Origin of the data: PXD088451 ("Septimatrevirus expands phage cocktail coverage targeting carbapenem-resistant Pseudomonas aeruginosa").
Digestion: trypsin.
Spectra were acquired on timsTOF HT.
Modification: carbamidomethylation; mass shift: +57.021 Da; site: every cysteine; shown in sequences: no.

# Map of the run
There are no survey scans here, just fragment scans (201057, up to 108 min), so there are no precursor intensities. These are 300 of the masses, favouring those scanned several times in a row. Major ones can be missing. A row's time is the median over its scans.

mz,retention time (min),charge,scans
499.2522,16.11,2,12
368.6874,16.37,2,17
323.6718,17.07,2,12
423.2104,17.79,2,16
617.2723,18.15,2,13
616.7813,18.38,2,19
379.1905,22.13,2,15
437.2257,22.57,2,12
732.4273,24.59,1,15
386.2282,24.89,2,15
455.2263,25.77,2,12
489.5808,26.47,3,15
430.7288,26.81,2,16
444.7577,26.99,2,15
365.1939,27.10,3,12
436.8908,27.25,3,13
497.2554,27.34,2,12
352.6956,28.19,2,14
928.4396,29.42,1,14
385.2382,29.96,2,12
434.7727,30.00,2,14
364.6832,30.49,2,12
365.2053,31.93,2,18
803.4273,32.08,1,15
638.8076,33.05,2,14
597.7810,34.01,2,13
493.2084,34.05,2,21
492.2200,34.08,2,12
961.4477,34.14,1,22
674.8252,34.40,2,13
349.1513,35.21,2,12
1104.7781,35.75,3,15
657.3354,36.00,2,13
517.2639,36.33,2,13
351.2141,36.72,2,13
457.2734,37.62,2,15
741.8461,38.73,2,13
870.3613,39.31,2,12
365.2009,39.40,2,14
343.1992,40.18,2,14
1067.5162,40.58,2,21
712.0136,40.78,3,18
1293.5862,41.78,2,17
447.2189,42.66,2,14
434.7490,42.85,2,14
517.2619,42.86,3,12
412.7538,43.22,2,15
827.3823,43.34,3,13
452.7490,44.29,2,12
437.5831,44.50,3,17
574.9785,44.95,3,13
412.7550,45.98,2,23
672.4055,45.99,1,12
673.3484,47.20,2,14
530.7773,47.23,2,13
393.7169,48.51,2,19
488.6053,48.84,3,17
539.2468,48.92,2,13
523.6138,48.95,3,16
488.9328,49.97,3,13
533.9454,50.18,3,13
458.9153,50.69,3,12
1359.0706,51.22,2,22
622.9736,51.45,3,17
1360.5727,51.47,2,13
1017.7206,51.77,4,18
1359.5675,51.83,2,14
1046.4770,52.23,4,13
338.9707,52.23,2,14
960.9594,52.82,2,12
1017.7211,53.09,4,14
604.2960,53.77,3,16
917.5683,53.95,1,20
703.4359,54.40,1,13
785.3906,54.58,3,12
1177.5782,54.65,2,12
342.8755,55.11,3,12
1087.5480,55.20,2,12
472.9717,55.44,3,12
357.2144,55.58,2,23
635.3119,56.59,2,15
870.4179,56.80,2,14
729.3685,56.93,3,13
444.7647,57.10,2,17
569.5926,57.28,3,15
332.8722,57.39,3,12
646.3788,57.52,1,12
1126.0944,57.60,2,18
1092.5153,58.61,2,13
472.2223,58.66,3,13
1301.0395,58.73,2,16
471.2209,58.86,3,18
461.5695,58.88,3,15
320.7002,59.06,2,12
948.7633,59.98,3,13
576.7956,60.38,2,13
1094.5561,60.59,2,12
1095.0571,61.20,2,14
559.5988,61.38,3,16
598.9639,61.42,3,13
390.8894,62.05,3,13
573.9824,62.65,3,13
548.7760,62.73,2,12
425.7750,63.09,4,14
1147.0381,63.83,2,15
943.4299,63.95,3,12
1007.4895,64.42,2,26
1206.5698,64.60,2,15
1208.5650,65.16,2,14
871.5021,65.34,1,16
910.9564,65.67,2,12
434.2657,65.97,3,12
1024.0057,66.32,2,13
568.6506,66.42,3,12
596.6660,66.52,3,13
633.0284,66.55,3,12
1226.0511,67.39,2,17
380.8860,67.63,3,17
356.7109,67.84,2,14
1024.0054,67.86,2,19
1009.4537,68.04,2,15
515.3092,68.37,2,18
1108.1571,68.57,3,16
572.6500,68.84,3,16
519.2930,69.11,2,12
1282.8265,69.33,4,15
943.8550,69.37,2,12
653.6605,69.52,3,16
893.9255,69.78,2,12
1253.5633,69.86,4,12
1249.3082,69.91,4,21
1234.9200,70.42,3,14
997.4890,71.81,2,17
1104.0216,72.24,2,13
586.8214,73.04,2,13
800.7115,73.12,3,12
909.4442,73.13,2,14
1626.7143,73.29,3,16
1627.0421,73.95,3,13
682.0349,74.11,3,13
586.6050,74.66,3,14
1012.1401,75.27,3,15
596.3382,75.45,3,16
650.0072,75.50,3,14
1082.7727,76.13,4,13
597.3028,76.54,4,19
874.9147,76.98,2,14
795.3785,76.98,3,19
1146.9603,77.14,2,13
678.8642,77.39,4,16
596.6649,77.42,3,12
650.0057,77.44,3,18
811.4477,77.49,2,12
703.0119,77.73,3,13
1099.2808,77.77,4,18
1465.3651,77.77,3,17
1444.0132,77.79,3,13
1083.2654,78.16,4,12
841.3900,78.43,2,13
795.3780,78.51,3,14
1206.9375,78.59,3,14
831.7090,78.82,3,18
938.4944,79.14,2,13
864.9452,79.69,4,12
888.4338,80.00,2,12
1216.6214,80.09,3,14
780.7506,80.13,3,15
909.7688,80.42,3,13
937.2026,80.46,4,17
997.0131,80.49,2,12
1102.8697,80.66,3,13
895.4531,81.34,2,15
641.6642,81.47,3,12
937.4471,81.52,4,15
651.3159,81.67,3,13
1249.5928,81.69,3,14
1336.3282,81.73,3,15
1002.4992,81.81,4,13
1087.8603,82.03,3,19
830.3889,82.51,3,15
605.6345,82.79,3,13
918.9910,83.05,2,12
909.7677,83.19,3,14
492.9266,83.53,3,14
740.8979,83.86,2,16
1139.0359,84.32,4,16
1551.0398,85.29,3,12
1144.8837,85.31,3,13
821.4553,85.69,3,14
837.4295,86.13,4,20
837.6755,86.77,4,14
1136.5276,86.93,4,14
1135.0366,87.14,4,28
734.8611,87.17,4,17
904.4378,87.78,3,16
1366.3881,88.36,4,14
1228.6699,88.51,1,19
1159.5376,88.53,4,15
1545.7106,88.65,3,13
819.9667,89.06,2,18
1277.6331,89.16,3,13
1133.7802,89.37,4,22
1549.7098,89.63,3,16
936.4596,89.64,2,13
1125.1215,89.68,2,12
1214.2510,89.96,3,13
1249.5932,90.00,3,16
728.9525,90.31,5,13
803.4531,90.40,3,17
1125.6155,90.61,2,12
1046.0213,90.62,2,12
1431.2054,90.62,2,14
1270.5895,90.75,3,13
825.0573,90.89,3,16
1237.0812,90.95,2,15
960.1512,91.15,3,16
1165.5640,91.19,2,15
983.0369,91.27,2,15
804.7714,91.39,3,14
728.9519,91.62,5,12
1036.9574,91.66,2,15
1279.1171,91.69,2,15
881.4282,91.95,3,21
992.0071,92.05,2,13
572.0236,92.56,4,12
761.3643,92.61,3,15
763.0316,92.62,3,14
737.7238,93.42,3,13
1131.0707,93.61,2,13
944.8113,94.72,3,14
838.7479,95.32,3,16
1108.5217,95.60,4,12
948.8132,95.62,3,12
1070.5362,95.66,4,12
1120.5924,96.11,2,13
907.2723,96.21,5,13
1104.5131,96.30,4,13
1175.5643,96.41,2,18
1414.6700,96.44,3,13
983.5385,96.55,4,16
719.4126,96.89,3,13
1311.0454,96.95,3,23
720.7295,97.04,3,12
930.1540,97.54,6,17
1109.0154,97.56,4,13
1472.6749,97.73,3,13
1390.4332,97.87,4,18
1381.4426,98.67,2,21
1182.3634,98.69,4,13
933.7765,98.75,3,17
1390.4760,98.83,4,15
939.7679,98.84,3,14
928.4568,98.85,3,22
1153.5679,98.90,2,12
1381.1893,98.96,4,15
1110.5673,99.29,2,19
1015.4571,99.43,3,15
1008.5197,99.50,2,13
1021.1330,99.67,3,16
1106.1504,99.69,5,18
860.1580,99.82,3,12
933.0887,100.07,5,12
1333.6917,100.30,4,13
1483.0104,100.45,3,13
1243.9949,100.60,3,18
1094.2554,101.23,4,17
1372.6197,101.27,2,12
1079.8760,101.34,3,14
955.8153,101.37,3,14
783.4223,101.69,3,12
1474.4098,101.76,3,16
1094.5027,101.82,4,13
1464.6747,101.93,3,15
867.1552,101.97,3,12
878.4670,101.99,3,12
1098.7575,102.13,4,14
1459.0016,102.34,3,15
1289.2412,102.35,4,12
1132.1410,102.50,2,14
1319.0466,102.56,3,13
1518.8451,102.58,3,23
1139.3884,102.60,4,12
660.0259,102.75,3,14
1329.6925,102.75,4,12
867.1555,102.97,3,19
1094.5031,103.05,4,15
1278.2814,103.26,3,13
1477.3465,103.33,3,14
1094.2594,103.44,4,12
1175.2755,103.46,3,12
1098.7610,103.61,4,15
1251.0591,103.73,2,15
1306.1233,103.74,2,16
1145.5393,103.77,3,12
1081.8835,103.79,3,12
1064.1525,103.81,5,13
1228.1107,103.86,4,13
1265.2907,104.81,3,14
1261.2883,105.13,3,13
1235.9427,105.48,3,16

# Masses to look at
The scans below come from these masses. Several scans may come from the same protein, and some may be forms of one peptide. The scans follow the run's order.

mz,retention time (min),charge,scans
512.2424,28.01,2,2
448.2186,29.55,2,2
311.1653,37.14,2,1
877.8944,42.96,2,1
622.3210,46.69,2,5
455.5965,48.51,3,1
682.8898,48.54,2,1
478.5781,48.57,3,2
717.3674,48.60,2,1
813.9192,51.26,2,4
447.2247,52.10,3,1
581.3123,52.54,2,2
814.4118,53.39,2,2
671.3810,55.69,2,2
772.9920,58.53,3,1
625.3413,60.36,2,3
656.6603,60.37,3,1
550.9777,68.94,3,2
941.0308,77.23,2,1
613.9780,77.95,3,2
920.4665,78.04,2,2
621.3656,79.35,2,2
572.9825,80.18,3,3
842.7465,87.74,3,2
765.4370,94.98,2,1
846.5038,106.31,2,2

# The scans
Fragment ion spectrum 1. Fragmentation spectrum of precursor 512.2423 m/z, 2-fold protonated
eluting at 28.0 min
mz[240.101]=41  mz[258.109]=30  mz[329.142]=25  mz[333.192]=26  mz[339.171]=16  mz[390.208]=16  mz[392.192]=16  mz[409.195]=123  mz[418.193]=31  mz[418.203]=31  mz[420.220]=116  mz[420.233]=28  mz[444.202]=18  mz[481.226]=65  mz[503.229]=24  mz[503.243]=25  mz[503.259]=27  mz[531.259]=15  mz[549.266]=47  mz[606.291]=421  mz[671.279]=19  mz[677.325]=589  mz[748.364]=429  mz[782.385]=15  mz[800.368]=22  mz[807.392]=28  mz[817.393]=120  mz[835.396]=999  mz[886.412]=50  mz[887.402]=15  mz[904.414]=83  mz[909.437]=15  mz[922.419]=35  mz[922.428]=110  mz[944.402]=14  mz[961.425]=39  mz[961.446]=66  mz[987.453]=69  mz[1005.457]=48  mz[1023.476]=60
Leading candidate: TSSAAGESWK, probability 99%
Explained peaks: 333.19 is y2, 420.22 is y3, 549.27 is y4, 606.29 is y5, 677.33 is y6, 339.17 is y6++, 748.36 is y7, 835.40 is y8, 418.20 is y8++, 922.43 is y9, 418.19 is b5, 531.26 is y4-H2O, 817.39 is y8-H2O, 409.20 is y8-H2O++, 904.41 is y9-H2O, 258.11 is b3-H2O, 329.14 is b4-H2O, 503.23 is precursor-H2O++, 1023.48 is precursor

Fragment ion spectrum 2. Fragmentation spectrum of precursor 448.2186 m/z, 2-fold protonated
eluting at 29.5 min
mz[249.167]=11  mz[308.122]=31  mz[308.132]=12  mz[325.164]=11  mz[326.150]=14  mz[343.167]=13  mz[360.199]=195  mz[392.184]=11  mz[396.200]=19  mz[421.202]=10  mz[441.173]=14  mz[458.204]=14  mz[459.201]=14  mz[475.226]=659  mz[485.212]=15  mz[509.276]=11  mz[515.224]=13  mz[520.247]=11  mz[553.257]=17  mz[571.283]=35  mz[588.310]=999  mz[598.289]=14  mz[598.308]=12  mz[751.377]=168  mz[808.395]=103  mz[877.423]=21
Leading candidate: SGYLDQGR, probability 99%
Explained peaks: 360.20 is y3, 475.23 is y4, 588.31 is y5, 751.38 is y6, 808.40 is y7, 308.12 is b3, 458.20 is y4-NH3, 571.28 is y5-NH3, 392.18 is internal YLD

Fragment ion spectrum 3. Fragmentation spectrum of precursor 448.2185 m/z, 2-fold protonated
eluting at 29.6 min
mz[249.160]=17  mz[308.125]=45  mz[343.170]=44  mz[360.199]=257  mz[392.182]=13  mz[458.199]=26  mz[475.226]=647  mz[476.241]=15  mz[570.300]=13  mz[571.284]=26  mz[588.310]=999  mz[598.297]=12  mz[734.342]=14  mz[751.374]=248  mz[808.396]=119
The same precursor as scan 2 and at about the same time. Shared peaks include scan 2's b3, y3, y4, y5, y6 and y7.
Leading candidate: SGYLDQGR, probability 99%
Explained peaks: 360.20 is y3, 475.23 is y4, 588.31 is y5, 751.37 is y6, 808.40 is y7, 308.13 is b3, 343.17 is y3-NH3, 458.20 is y4-NH3, 570.30 is y5-H2O, 571.28 is y5-NH3, 734.34 is y6-NH3, 392.18 is internal YLD

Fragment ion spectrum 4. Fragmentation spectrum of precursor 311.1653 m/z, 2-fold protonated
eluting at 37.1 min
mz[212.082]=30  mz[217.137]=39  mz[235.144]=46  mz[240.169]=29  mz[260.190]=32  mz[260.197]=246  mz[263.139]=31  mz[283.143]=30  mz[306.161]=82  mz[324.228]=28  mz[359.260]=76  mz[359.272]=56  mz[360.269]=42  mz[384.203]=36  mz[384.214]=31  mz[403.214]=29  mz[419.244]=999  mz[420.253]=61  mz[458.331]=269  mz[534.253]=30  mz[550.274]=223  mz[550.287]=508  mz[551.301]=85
Leading candidate: unassigned

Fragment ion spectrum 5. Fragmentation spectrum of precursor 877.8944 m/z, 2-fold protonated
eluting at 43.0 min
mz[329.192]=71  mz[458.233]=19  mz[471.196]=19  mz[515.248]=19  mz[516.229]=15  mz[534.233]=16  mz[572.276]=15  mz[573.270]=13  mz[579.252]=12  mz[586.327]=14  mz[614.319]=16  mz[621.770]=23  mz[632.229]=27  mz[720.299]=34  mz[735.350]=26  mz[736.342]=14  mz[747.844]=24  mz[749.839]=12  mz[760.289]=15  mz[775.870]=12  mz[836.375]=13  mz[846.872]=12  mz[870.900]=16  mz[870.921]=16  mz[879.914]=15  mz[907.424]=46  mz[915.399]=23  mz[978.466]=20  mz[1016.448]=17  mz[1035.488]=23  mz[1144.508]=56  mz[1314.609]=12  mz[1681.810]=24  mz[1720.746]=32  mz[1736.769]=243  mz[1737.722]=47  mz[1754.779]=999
Leading candidate: QGNSFDAGAATYNEPGR, probability 99%
Explained peaks: 329.19 is y3, 458.23 is y4, 572.28 is y5, 735.35 is y6, 836.38 is y7, 907.42 is y8, 978.47 is y9, 1035.49 is y10, 534.23 is b5, 720.30 is b7, 516.23 is b5-H2O, 632.23 is b6-NH3, 760.29 is b8-NH3, 1754.78 is precursor

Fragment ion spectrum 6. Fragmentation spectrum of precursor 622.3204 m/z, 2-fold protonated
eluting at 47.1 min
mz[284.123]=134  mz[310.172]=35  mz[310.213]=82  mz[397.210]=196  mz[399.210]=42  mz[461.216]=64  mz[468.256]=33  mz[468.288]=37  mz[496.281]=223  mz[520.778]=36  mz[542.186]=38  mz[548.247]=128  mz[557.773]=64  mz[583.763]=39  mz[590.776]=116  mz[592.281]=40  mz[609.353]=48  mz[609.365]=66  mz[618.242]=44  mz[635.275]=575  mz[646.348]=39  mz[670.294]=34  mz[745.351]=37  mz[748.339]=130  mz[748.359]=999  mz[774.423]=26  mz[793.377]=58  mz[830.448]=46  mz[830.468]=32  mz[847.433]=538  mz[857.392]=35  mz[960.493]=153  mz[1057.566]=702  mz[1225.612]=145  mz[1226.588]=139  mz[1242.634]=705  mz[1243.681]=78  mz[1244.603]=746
Leading candidate: ADPLVISSGNDR, probability 99%
Explained peaks: 461.22 is y4, 548.25 is y5, 635.28 is y6, 748.36 is y7, 847.43 is y8, 960.49 is y9, 1057.57 is y10, 284.12 is b3, 397.21 is b4, 496.28 is b5, 609.37 is b6, 618.24 is y6-NH3, 520.78 is y10-NH3++, 310.21 is internal PLV

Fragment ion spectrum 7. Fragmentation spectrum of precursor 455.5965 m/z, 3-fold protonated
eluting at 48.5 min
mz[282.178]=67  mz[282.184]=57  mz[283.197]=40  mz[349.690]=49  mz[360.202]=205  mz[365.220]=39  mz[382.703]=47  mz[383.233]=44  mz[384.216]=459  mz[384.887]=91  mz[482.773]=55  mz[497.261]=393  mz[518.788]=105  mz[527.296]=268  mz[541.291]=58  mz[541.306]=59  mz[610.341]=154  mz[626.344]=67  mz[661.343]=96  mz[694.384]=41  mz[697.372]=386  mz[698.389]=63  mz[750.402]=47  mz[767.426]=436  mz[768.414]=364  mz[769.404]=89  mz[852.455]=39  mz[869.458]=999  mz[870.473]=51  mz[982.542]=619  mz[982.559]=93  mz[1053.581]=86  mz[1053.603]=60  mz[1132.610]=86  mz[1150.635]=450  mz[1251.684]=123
Leading candidate: LTPALTASLHQGR, probability 99%
Explained peaks: 360.20 is y3, 497.26 is y4, 610.34 is y5, 697.37 is y6, 768.41 is y7, 869.46 is y8, 982.54 is y9, 1053.58 is y10, 527.30 is y10++, 1150.64 is y11, 384.22 is y11+++, 1251.68 is y12, 626.34 is y12++, 383.23 is b4, 750.40 is y7-H2O, 482.77 is y9-H2O++, 518.79 is y10-NH3++, 1132.61 is y11-H2O, 365.22 is b4-H2O, 282.18 is internal PAL

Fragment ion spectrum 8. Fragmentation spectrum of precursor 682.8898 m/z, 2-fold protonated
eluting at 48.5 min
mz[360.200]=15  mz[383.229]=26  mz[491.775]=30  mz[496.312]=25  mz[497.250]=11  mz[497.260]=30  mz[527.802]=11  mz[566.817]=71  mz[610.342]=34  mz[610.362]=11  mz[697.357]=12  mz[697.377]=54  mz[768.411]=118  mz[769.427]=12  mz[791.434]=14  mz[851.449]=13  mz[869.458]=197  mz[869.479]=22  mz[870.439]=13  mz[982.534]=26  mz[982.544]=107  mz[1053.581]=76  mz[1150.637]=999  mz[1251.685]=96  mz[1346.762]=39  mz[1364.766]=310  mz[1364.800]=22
Same neutral mass as scan 7, at another charge and at about the same time. Shared peaks include that scan's y5, y6, y7, y8, y9, y10, y11 and y12.
Leading candidate: LTPALTASLHQGR, probability 99%
Explained peaks: 360.20 is y3, 497.26 is y4, 610.34 is y5, 697.38 is y6, 768.41 is y7, 869.46 is y8, 982.54 is y9, 491.78 is y9++, 1053.58 is y10, 1150.64 is y11, 1251.69 is y12, 383.23 is b4, 496.31 is b5, 851.45 is y8-H2O, 566.82 is y11-H2O++, 1364.77 is precursor

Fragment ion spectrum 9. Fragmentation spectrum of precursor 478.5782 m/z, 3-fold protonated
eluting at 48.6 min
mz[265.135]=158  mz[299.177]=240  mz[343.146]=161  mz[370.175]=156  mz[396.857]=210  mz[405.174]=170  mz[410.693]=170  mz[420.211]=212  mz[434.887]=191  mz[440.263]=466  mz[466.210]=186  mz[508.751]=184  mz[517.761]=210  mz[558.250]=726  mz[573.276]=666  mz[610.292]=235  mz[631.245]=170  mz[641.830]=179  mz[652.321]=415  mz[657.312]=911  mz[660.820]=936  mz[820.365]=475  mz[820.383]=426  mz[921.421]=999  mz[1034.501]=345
Leading candidate: LTGQLTYVHDMR, probability 99%
Explained peaks: 558.25 is y4, 657.31 is y5, 820.38 is y6, 410.69 is y6++, 921.42 is y7, 1034.50 is y8, 517.76 is y8++, 610.29 is y10++, 660.82 is y11++, 508.75 is y8-H2O++, 573.28 is y9-NH3++, 652.32 is y11-NH3++

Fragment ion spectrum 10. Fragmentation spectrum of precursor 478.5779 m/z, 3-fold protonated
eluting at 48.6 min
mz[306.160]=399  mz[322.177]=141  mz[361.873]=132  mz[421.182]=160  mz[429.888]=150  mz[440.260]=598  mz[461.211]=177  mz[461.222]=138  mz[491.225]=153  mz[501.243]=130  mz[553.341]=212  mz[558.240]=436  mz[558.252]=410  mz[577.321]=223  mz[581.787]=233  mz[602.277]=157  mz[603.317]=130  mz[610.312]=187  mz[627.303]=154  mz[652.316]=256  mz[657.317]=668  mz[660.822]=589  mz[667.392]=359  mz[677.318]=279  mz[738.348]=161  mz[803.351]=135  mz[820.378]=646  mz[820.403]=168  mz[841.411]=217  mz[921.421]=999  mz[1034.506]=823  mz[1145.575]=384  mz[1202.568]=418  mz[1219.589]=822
Same precursor as scan 9 and at about the same time. Recurring here: scan 9's y4, y5, y6, y7, y8 and y11++.
Leading candidate: LTGQLTYVHDMR, probability 99%
Explained peaks: 306.16 is y2, 421.18 is y3, 558.24 is y4, 657.32 is y5, 820.38 is y6, 921.42 is y7, 461.21 is y7++, 1034.51 is y8, 581.79 is y9++, 1219.59 is y10, 660.82 is y11++, 803.35 is y6-NH3, 1202.57 is y10-NH3, 652.32 is y11-NH3++, 501.24 is internal TYVH

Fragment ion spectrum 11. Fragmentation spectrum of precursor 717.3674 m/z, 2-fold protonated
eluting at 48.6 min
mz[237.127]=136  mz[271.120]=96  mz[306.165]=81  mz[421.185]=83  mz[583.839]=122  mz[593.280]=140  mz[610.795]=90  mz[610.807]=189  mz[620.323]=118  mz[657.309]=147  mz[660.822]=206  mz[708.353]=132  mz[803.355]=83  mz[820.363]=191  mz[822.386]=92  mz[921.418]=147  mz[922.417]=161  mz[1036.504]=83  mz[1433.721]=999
Same neutral mass as scan 9, in a different charge state and at about the same time. The peaks in common include scan 9's y5, y7 and y11++.
Leading candidate: LTGQLTYVHDMR, probability 99%
Explained peaks: 306.17 is y2, 421.19 is y3, 657.31 is y5, 820.36 is y6, 921.42 is y7, 660.82 is y11++, 803.36 is y6-NH3, 708.35 is precursor-H2O++, 1433.72 is precursor, 922.42 is y7 isotope

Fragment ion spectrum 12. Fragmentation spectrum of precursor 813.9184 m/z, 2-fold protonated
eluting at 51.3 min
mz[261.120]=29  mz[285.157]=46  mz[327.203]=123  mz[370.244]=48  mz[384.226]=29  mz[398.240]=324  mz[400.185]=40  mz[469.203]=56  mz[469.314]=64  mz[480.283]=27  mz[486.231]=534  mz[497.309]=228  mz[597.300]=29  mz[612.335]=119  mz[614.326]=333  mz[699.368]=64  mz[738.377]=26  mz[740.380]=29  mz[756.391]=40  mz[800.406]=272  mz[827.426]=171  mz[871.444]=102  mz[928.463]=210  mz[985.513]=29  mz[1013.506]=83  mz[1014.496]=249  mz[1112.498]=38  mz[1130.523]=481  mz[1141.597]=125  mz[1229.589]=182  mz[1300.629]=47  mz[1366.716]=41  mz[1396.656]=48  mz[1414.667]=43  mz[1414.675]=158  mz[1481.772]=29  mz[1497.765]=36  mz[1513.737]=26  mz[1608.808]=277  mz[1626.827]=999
Leading candidate: LVNAVDSGAWKPQNQ, probability 99%
Explained peaks: 261.12 is y2, 486.23 is y4, 614.33 is y5, 800.41 is y6, 871.44 is y7, 928.46 is y8, 1130.52 is y10, 1229.59 is y11, 1300.63 is y12, 1414.67 is y13, 1513.74 is y14, 327.20 is b3, 398.24 is b4, 497.31 is b5, 612.34 is b6, 699.37 is b7, 756.39 is b8, 827.43 is b9, 1013.51 is b10, 1141.60 is b11, 1366.72 is b13, 469.20 is y4-NH3, 597.30 is y5-NH3, 1396.66 is y13-H2O, 480.28 is b5-NH3, 738.38 is b8-H2O, 370.24 is a4, 469.31 is a5, 985.51 is a10, 1626.83 is precursor, 285.16 is internal VNA, 384.23 is internal VNAV, 400.19 is internal NAVD

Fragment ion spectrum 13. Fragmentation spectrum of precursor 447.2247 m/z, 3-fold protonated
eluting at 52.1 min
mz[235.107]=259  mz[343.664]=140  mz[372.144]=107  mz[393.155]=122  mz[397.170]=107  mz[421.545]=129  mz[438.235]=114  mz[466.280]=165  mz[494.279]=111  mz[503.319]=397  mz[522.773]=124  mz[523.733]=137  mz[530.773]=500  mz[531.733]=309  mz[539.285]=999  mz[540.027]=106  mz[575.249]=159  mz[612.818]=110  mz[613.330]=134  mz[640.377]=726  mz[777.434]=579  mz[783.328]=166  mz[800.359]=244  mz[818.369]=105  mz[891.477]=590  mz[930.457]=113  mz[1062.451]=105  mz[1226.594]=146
Leading candidate: DFWNHHGVSLK, probability 99%
Explained peaks: 503.32 is y5, 640.38 is y6, 777.43 is y7, 891.48 is y8, 539.29 is y9++, 612.82 is y10++, 530.77 is y9-NH3++, 1062.45 is b9-H2O, 531.73 is b9-H2O++, 235.11 is a2, 575.25 is internal WNHH

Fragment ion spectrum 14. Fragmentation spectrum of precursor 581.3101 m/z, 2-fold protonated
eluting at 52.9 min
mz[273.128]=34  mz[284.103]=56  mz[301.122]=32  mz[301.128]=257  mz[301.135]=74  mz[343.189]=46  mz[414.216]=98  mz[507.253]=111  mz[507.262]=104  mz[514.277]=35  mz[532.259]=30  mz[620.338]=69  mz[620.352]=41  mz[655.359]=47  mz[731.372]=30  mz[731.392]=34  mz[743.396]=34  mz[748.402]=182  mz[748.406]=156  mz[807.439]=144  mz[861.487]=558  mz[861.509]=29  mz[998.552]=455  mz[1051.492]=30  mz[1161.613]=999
Leading candidate: YHLQLSCLK, probability 99%
Explained peaks: 507.26 is y4, 620.34 is y5, 748.40 is y6, 861.49 is y7, 998.55 is y8, 301.13 is b2, 414.22 is b3, 655.36 is b5, 731.37 is y6-NH3, 1161.61 is precursor

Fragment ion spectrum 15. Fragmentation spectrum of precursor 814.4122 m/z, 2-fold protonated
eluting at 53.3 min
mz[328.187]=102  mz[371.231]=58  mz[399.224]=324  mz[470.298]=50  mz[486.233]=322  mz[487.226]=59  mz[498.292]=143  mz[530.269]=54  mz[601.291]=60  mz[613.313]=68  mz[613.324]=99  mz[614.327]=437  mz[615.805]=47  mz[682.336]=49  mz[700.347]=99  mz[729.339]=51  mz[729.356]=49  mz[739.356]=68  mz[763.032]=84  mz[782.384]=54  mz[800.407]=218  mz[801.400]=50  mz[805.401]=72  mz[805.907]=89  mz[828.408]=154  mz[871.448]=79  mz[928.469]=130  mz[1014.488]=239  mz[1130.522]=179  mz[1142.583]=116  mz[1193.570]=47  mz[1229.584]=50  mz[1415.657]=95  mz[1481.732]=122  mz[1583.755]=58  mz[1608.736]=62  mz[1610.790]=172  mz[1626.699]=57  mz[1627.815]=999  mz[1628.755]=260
Relative to scan 12, this peptide measures about 0.99 Da heavier. The peaks in common include scan 12's y4, y5, y6, y7, y8, y10 and y11. Shifted by that mass: scan 12's b3 to 328.19, b4 to 399.22, b5 to 498.29, b6 to 613.32, b7 to 700.35.
Leading candidate: LVN(deam)AVDSGAWKPQNQ, probability 98%
Explained peaks: 486.23 is y4, 614.33 is y5, 800.41 is y6, 871.45 is y7, 928.47 is y8, 1130.52 is y10, 1229.58 is y11, 1415.66 is y13, 328.19 is b3, 399.22 is b4, 498.29 is b5, 613.32 is b6, 700.35 is b7, 828.41 is b9, 1014.49 is b10, 1142.58 is b11, 1481.73 is b14, 682.34 is b7-H2O, 739.36 is b8-H2O, 371.23 is a4, 470.30 is a5, 805.40 is precursor-H2O++, 1627.82 is precursor, 805.91 is precursor-H2O++ isotope

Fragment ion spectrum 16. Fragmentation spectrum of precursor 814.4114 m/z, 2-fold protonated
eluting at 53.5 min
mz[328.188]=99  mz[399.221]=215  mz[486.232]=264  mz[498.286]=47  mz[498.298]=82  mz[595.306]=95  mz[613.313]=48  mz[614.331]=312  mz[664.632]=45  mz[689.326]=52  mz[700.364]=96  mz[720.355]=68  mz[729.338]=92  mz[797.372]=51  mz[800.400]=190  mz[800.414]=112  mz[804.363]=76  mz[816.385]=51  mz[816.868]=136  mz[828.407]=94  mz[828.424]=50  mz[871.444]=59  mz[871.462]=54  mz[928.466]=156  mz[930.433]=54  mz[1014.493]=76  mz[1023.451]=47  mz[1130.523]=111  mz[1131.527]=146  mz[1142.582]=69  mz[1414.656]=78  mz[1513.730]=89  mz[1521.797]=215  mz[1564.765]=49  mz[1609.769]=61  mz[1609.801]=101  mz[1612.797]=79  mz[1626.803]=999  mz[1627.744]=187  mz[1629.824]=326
Same precursor as scan 15 and at about the same time. The peaks in common include that scan's b10, b11, y4, y5, y6, y7, y8 and y10.
Leading candidate: LVN(deam)AVDSGAWKPQNQ, probability 85%
Explained peaks: 486.23 is y4, 614.33 is y5, 800.40 is y6, 871.44 is y7, 928.47 is y8, 1130.52 is y10, 328.19 is b3, 399.22 is b4, 498.30 is b5, 613.31 is b6, 700.36 is b7, 828.41 is b9, 1014.49 is b10, 1142.58 is b11, 595.31 is b6-H2O, 800.41 is a9, 1131.53 is y10 isotope

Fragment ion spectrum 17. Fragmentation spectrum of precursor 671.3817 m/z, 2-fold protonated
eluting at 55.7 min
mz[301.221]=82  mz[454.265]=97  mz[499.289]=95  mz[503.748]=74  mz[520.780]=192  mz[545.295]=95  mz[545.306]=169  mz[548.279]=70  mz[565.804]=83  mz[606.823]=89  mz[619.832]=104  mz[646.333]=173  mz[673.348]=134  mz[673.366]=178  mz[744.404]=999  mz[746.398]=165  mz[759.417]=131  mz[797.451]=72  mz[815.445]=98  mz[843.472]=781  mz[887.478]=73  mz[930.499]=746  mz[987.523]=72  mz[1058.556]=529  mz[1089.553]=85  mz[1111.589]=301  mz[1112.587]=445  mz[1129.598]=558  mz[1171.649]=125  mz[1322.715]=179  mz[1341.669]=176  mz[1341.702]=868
Leading candidate: LVAQSVAQQLER, probability 99%
Explained peaks: 545.31 is y4, 673.37 is y5, 744.40 is y6, 843.47 is y7, 930.50 is y8, 1058.56 is y9, 1129.60 is y10, 499.29 is b5, 797.45 is b8, 520.78 is y9-H2O++, 1111.59 is y10-H2O

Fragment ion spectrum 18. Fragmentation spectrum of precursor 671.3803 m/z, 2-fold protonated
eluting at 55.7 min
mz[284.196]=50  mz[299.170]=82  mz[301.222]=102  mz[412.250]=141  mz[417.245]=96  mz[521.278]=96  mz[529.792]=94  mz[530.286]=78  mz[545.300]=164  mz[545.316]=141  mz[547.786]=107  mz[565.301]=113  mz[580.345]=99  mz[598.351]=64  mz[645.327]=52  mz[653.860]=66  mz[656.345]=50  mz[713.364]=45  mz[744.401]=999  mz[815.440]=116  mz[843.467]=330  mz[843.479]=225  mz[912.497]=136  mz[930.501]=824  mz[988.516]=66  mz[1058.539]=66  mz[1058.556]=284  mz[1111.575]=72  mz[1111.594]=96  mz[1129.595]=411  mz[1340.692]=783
Same precursor as scan 17 and at about the same time. Shared peaks include scan 17's y4, y6, y7, y8, y9 and y10.
Leading candidate: LVAQSVAQQLER, probability 99%
Explained peaks: 417.25 is y3, 545.30 is y4, 744.40 is y6, 843.47 is y7, 930.50 is y8, 1058.56 is y9, 1129.60 is y10, 565.30 is y10++, 284.20 is b3, 412.25 is b4, 598.35 is b6, 912.50 is y8-H2O, 1111.59 is y10-H2O, 580.35 is b6-H2O, 299.17 is internal VAQ

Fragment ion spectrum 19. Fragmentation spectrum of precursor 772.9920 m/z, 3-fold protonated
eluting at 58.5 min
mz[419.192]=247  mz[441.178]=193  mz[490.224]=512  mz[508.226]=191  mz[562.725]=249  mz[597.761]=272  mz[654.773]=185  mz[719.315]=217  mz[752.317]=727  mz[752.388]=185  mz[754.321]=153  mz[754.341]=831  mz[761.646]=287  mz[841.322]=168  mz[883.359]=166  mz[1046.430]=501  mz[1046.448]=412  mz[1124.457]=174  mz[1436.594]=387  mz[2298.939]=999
Leading candidate: THLGSEEYEFNEEDFADER, probability 90%
Explained peaks: 419.19 is y3, 490.22 is y4, 752.32 is y6, 441.18 is y7++, 1124.46 is y9, 562.73 is y9++, 754.34 is b7, 1046.45 is b9, 1436.59 is b12

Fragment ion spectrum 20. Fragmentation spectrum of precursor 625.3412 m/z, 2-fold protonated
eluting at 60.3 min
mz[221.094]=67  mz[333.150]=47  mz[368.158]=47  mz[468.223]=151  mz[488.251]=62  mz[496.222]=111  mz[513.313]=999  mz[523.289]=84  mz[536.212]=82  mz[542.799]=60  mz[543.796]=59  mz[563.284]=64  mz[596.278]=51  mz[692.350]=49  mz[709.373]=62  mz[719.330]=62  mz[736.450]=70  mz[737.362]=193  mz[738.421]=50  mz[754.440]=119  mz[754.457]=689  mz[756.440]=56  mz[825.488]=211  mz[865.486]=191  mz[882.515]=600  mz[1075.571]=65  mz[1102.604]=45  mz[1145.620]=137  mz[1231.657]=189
Leading candidate: FGYGAQLPAAVR, probability 99%
Explained peaks: 513.31 is y5, 754.46 is y7, 825.49 is y8, 882.52 is y9, 523.29 is y10++, 1102.60 is y11, 368.16 is b3, 496.22 is b5, 737.36 is b7, 1075.57 is b11, 865.49 is y9-NH3, 468.22 is a5, 221.09 is internal GY

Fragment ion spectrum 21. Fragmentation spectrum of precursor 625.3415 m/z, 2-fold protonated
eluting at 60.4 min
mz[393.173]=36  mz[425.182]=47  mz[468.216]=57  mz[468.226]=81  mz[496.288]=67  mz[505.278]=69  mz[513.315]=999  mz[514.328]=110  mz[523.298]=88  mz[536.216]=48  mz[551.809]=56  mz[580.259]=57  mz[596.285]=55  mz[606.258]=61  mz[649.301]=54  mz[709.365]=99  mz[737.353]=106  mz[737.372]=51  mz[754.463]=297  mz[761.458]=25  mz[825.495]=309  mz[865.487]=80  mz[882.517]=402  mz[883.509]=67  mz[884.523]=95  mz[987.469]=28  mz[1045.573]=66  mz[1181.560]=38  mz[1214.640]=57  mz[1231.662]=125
The same precursor as scan 20 and at about the same time. Recurring here: scan 20's b7, y5, y7, y8, y9 and y10++.
Leading candidate: FGYGAQLPAAVR, probability 99%
Explained peaks: 513.32 is y5, 754.46 is y7, 825.50 is y8, 882.52 is y9, 1045.57 is y10, 523.30 is y10++, 551.81 is y11++, 425.18 is b4, 737.35 is b7, 496.29 is y5-NH3, 865.49 is y9-NH3, 606.26 is b6-H2O, 709.37 is a7

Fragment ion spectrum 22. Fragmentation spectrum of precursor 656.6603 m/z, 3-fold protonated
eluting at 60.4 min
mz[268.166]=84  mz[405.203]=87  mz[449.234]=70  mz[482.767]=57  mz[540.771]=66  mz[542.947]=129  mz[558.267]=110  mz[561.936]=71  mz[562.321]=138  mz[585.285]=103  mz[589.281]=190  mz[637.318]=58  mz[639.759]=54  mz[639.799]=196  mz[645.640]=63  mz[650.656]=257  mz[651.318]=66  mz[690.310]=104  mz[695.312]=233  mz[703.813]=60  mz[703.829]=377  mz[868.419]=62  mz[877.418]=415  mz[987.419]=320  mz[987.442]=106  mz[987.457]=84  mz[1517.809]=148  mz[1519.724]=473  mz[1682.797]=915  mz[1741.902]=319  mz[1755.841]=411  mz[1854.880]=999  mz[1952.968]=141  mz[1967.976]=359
Leading candidate: LTAYLQYKPDADWNNR, probability 99%
Explained peaks: 589.28 is y4, 987.42 is y8, 558.27 is y9++, 639.80 is y10++, 703.83 is y11++, 1519.72 is y12, 1682.80 is y13, 877.42 is y14++, 585.29 is y14+++, 1854.88 is y15, 449.23 is b4, 562.32 is b5, 695.31 is y11-NH3++, 868.42 is y14-H2O++, 268.17 is b3-H2O, 482.77 is b8-NH3++, 650.66 is precursor-H2O+++

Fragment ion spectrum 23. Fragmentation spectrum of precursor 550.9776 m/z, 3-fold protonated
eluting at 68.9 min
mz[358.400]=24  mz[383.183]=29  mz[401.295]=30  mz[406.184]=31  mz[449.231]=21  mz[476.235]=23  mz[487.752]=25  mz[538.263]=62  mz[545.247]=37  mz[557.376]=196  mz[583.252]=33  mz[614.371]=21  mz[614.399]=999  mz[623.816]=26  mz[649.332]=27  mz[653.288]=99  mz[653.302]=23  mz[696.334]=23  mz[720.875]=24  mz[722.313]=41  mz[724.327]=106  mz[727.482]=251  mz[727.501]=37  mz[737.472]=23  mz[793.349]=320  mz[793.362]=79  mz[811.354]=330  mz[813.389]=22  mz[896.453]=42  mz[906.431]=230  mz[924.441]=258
Leading candidate: LHASEDASLIGGVIIR, probability 90%
Explained peaks: 557.38 is y5, 614.40 is y6, 727.48 is y7, 538.26 is b5, 653.29 is b6, 724.33 is b7, 811.35 is b8, 406.18 is b8++, 924.44 is b9, 793.35 is b8-H2O, 906.43 is b9-H2O, 696.33 is a7

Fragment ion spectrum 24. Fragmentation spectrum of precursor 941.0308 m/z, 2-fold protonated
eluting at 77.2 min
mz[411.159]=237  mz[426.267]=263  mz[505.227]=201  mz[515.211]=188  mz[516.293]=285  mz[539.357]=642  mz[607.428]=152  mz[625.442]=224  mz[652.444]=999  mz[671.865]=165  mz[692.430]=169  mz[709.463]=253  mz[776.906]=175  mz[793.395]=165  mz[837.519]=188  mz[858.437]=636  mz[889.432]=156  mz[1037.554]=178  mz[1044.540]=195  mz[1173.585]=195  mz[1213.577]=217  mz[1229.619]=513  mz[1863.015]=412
Leading candidate: AQIILLGQSVNVEAGNVR, probability 90%
Explained peaks: 516.29 is y5, 858.44 is y8, 1044.54 is y10, 1229.62 is y12, 671.87 is y13++, 426.27 is b4, 539.36 is b5, 652.44 is b6, 709.46 is b7, 837.52 is b8, 692.43 is b7-NH3

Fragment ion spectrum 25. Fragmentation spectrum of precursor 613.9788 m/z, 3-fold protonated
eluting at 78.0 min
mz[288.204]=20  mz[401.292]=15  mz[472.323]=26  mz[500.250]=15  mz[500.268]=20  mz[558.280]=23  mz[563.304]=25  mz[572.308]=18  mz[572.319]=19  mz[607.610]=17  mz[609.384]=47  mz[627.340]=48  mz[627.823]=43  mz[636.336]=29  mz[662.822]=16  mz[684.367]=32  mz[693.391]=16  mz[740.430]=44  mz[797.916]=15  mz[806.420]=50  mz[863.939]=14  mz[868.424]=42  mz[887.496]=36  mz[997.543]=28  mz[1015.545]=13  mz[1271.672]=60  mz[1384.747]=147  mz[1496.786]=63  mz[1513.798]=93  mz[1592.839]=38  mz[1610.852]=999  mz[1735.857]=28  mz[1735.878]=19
Leading candidate: NDPELQQQFMHALLR, probability 99%
Explained peaks: 288.20 is y2, 401.29 is y3, 472.32 is y4, 609.38 is y5, 740.43 is y6, 887.50 is y7, 1015.55 is y8, 572.31 is y9++, 1271.67 is y10, 636.34 is y10++, 1384.75 is y11, 1513.80 is y12, 1610.85 is y13, 627.82 is y10-NH3++, 684.37 is y11-NH3++, 1496.79 is y12-NH3, 1592.84 is y13-H2O

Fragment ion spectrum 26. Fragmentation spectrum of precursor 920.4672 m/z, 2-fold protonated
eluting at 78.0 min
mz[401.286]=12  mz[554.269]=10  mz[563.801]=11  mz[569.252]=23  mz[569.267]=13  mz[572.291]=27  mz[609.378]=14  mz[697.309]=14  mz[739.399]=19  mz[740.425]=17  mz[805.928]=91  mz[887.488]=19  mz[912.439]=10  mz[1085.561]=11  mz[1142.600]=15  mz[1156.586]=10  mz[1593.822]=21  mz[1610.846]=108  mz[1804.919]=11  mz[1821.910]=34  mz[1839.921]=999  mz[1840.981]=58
The same neutral mass as scan 25, in a different charge state and at about the same time. The peaks in common include scan 25's y3, y5, y6, y7 and y13.
Leading candidate: NDPELQQQFMHALLR, probability 99%
Explained peaks: 401.29 is y3, 609.38 is y5, 740.43 is y6, 887.49 is y7, 1610.85 is y13, 805.93 is y13++, 569.25 is b5, 697.31 is b6, 563.80 is y9-NH3++, 1593.82 is y13-NH3, 1839.92 is precursor

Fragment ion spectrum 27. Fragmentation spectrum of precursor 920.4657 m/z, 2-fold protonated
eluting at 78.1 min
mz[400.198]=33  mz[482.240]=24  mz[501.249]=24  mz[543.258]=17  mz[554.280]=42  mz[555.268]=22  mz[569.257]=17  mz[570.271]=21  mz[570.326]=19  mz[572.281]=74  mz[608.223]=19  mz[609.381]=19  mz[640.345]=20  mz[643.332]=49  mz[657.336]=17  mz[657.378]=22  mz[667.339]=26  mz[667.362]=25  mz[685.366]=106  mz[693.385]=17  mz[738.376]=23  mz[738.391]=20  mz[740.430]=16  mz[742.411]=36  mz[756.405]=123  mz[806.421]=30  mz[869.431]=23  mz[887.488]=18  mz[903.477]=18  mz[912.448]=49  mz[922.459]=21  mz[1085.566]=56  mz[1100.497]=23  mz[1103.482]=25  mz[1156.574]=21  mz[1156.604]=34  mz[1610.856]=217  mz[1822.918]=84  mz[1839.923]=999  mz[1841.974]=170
Same neutral mass as scan 25, in a different charge state and at about the same time. Shared peaks include that scan's y5, y6, y7 and y13.
Leading candidate: NDPELQQQFMHALLR, probability 90%
Explained peaks: 609.38 is y5, 740.43 is y6, 887.49 is y7, 1610.86 is y13, 569.26 is b5, 1100.50 is b9, 1839.92 is precursor
Probable second peptide in the scan: WVNTAIAPM(ox)VVGDNLPK (2+), giving 400.20 is b3, 572.28 is b5, 685.37 is b6, 742.41 is y7, 756.41 is b7, 1085.57 is y10, 1156.60 is y11

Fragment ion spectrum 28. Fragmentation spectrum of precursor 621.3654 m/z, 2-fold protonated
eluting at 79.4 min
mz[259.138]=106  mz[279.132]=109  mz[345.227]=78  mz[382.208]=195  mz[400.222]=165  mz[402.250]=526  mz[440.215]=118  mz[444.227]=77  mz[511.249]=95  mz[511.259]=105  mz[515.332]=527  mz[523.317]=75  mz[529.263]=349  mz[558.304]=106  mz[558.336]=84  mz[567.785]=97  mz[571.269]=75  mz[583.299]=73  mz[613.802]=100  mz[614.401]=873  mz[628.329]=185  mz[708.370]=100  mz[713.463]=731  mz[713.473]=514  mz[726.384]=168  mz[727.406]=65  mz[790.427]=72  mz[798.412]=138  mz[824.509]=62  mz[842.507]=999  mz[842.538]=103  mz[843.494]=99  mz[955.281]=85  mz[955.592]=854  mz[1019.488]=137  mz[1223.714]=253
Leading candidate: ASGALEVVLGGIR, probability 99%
Explained peaks: 345.23 is y3, 402.25 is y4, 515.33 is y5, 614.40 is y6, 713.46 is y7, 842.51 is y8, 955.59 is y9, 400.22 is b5, 529.26 is b6, 628.33 is b7, 727.41 is b8, 824.51 is y8-H2O, 382.21 is b5-H2O, 511.25 is b6-H2O

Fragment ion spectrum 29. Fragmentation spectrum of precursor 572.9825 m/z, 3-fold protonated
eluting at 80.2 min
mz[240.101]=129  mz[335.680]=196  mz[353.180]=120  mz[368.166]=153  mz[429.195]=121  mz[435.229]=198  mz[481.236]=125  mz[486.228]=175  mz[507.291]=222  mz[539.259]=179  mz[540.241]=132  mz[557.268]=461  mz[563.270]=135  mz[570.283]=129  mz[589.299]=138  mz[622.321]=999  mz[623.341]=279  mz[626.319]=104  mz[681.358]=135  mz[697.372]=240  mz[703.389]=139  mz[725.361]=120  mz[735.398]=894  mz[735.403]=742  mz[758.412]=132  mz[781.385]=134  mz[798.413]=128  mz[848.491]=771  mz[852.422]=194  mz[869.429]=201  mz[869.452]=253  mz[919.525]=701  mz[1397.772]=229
Leading candidate: ATQQQLQALIDFNVK, probability 90%
Explained peaks: 507.29 is y4, 622.32 is y5, 735.40 is y6, 848.49 is y7, 919.53 is y8, 557.27 is b5, 798.41 is b7, 869.45 is b8, 539.26 is b5-H2O, 540.24 is b5-NH3, 781.39 is b7-NH3, 852.42 is b8-NH3, 486.23 is internal TQQQ

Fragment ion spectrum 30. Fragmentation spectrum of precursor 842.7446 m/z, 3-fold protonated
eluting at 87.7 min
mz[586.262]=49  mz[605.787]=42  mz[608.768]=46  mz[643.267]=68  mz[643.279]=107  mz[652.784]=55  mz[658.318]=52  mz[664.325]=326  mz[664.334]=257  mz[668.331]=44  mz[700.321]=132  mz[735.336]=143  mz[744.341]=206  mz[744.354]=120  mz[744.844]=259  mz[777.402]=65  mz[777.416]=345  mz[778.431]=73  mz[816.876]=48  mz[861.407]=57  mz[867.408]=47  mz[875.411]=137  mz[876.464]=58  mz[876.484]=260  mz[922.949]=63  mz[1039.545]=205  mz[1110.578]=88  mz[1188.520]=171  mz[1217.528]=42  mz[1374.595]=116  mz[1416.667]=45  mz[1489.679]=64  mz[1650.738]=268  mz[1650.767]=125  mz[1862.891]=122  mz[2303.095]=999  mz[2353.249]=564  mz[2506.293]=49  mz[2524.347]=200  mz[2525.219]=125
Leading candidate: GDQSEWERDISLAYVIPDGTFK, probability 90%
Explained peaks: 664.33 is y6, 777.42 is y7, 876.48 is y8, 1039.55 is y9, 1110.58 is y10, 608.77 is b10++, 744.34 is b13++, 1650.74 is b14, 875.41 is b15++, 1862.89 is b16, 643.28 is b11-H2O++, 735.34 is b13-H2O++, 816.88 is b14-H2O++, 922.95 is b16-H2O++, 744.84 is b13++ isotope

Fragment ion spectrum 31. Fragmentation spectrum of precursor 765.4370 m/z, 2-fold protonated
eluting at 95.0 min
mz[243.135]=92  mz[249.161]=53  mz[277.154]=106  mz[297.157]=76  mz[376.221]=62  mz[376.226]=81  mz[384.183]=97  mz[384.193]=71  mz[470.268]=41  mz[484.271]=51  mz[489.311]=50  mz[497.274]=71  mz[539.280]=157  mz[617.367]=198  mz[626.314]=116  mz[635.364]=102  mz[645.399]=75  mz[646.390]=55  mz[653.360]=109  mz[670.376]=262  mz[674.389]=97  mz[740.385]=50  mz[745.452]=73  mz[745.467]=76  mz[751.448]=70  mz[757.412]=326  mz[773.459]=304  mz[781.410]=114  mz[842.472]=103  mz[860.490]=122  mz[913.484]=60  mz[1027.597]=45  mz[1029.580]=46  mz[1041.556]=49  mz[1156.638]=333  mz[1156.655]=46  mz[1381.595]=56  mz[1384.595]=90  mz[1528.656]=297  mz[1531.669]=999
Leading candidate: YLVLQGVSPAQLEL, probability 99%
Explained peaks: 670.38 is y6, 757.41 is y7, 1041.56 is y10, 277.15 is b2, 376.22 is b3, 489.31 is b4, 617.37 is b5, 674.39 is b6, 773.46 is b7, 860.49 is b8, 1156.64 is b11, 243.14 is y2-H2O, 484.27 is y4-H2O, 653.36 is y6-NH3, 740.39 is y7-NH3, 842.47 is b8-H2O, 249.16 is a2, 646.39 is a6, 745.47 is a7, 297.16 is internal PAQ, 539.28 is internal PAQLE

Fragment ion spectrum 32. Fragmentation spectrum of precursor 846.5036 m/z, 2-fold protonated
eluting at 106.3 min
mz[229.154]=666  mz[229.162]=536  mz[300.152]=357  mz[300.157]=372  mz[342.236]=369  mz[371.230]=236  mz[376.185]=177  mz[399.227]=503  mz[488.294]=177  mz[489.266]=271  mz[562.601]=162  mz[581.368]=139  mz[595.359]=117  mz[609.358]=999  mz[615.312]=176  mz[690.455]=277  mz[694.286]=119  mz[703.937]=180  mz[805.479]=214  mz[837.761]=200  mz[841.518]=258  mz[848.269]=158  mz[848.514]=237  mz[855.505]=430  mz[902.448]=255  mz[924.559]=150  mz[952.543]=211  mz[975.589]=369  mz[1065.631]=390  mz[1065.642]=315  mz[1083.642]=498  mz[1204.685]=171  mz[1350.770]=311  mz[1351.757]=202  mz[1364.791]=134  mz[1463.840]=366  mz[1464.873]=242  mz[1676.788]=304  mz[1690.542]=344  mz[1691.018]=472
Leading candidate: ALDVPLPLGVLDFLPL, probability 90%
Explained peaks: 229.15 is y2, 342.24 is y3, 1083.64 is y10, 300.16 is b3, 399.23 is b4, 609.36 is b6, 975.59 is b10, 1350.77 is b13, 1463.84 is b14, 855.51 is y8-H2O, 1065.63 is y10-H2O, 371.23 is a4, 581.37 is a6, 376.19 is internal LDF, 489.27 is internal LDFL

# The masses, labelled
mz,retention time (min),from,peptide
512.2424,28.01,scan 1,TSSAAGESWK
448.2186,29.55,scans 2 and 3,SGYLDQGR
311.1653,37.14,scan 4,unassigned
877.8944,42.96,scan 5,QGNSFDAGAATYNEPGR
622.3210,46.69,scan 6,ADPLVISSGNDR
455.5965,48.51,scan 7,LTPALTASLHQGR
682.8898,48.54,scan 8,LTPALTASLHQGR
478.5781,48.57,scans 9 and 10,LTGQLTYVHDMR
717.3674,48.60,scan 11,LTGQLTYVHDMR
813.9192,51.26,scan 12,LVNAVDSGAWKPQNQ
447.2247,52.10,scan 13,DFWNHHGVSLK
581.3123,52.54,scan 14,YHLQLSCLK
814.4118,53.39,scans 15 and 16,LVN(deam)AVDSGAWKPQNQ
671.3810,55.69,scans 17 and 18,LVAQSVAQQLER
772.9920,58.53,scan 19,THLGSEEYEFNEEDFADER
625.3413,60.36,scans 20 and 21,FGYGAQLPAAVR
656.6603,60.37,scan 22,LTAYLQYKPDADWNNR
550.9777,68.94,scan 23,LHASEDASLIGGVIIR
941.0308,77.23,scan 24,AQIILLGQSVNVEAGNVR
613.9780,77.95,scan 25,NDPELQQQFMHALLR
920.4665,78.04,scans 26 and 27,NDPELQQQFMHALLR
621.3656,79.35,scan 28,ASGALEVVLGGIR
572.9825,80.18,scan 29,ATQQQLQALIDFNVK
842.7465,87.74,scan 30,GDQSEWERDISLAYVIPDGTFK
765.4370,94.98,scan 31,YLVLQGVSPAQLEL
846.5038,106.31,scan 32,ALDVPLPLGVLDFLPL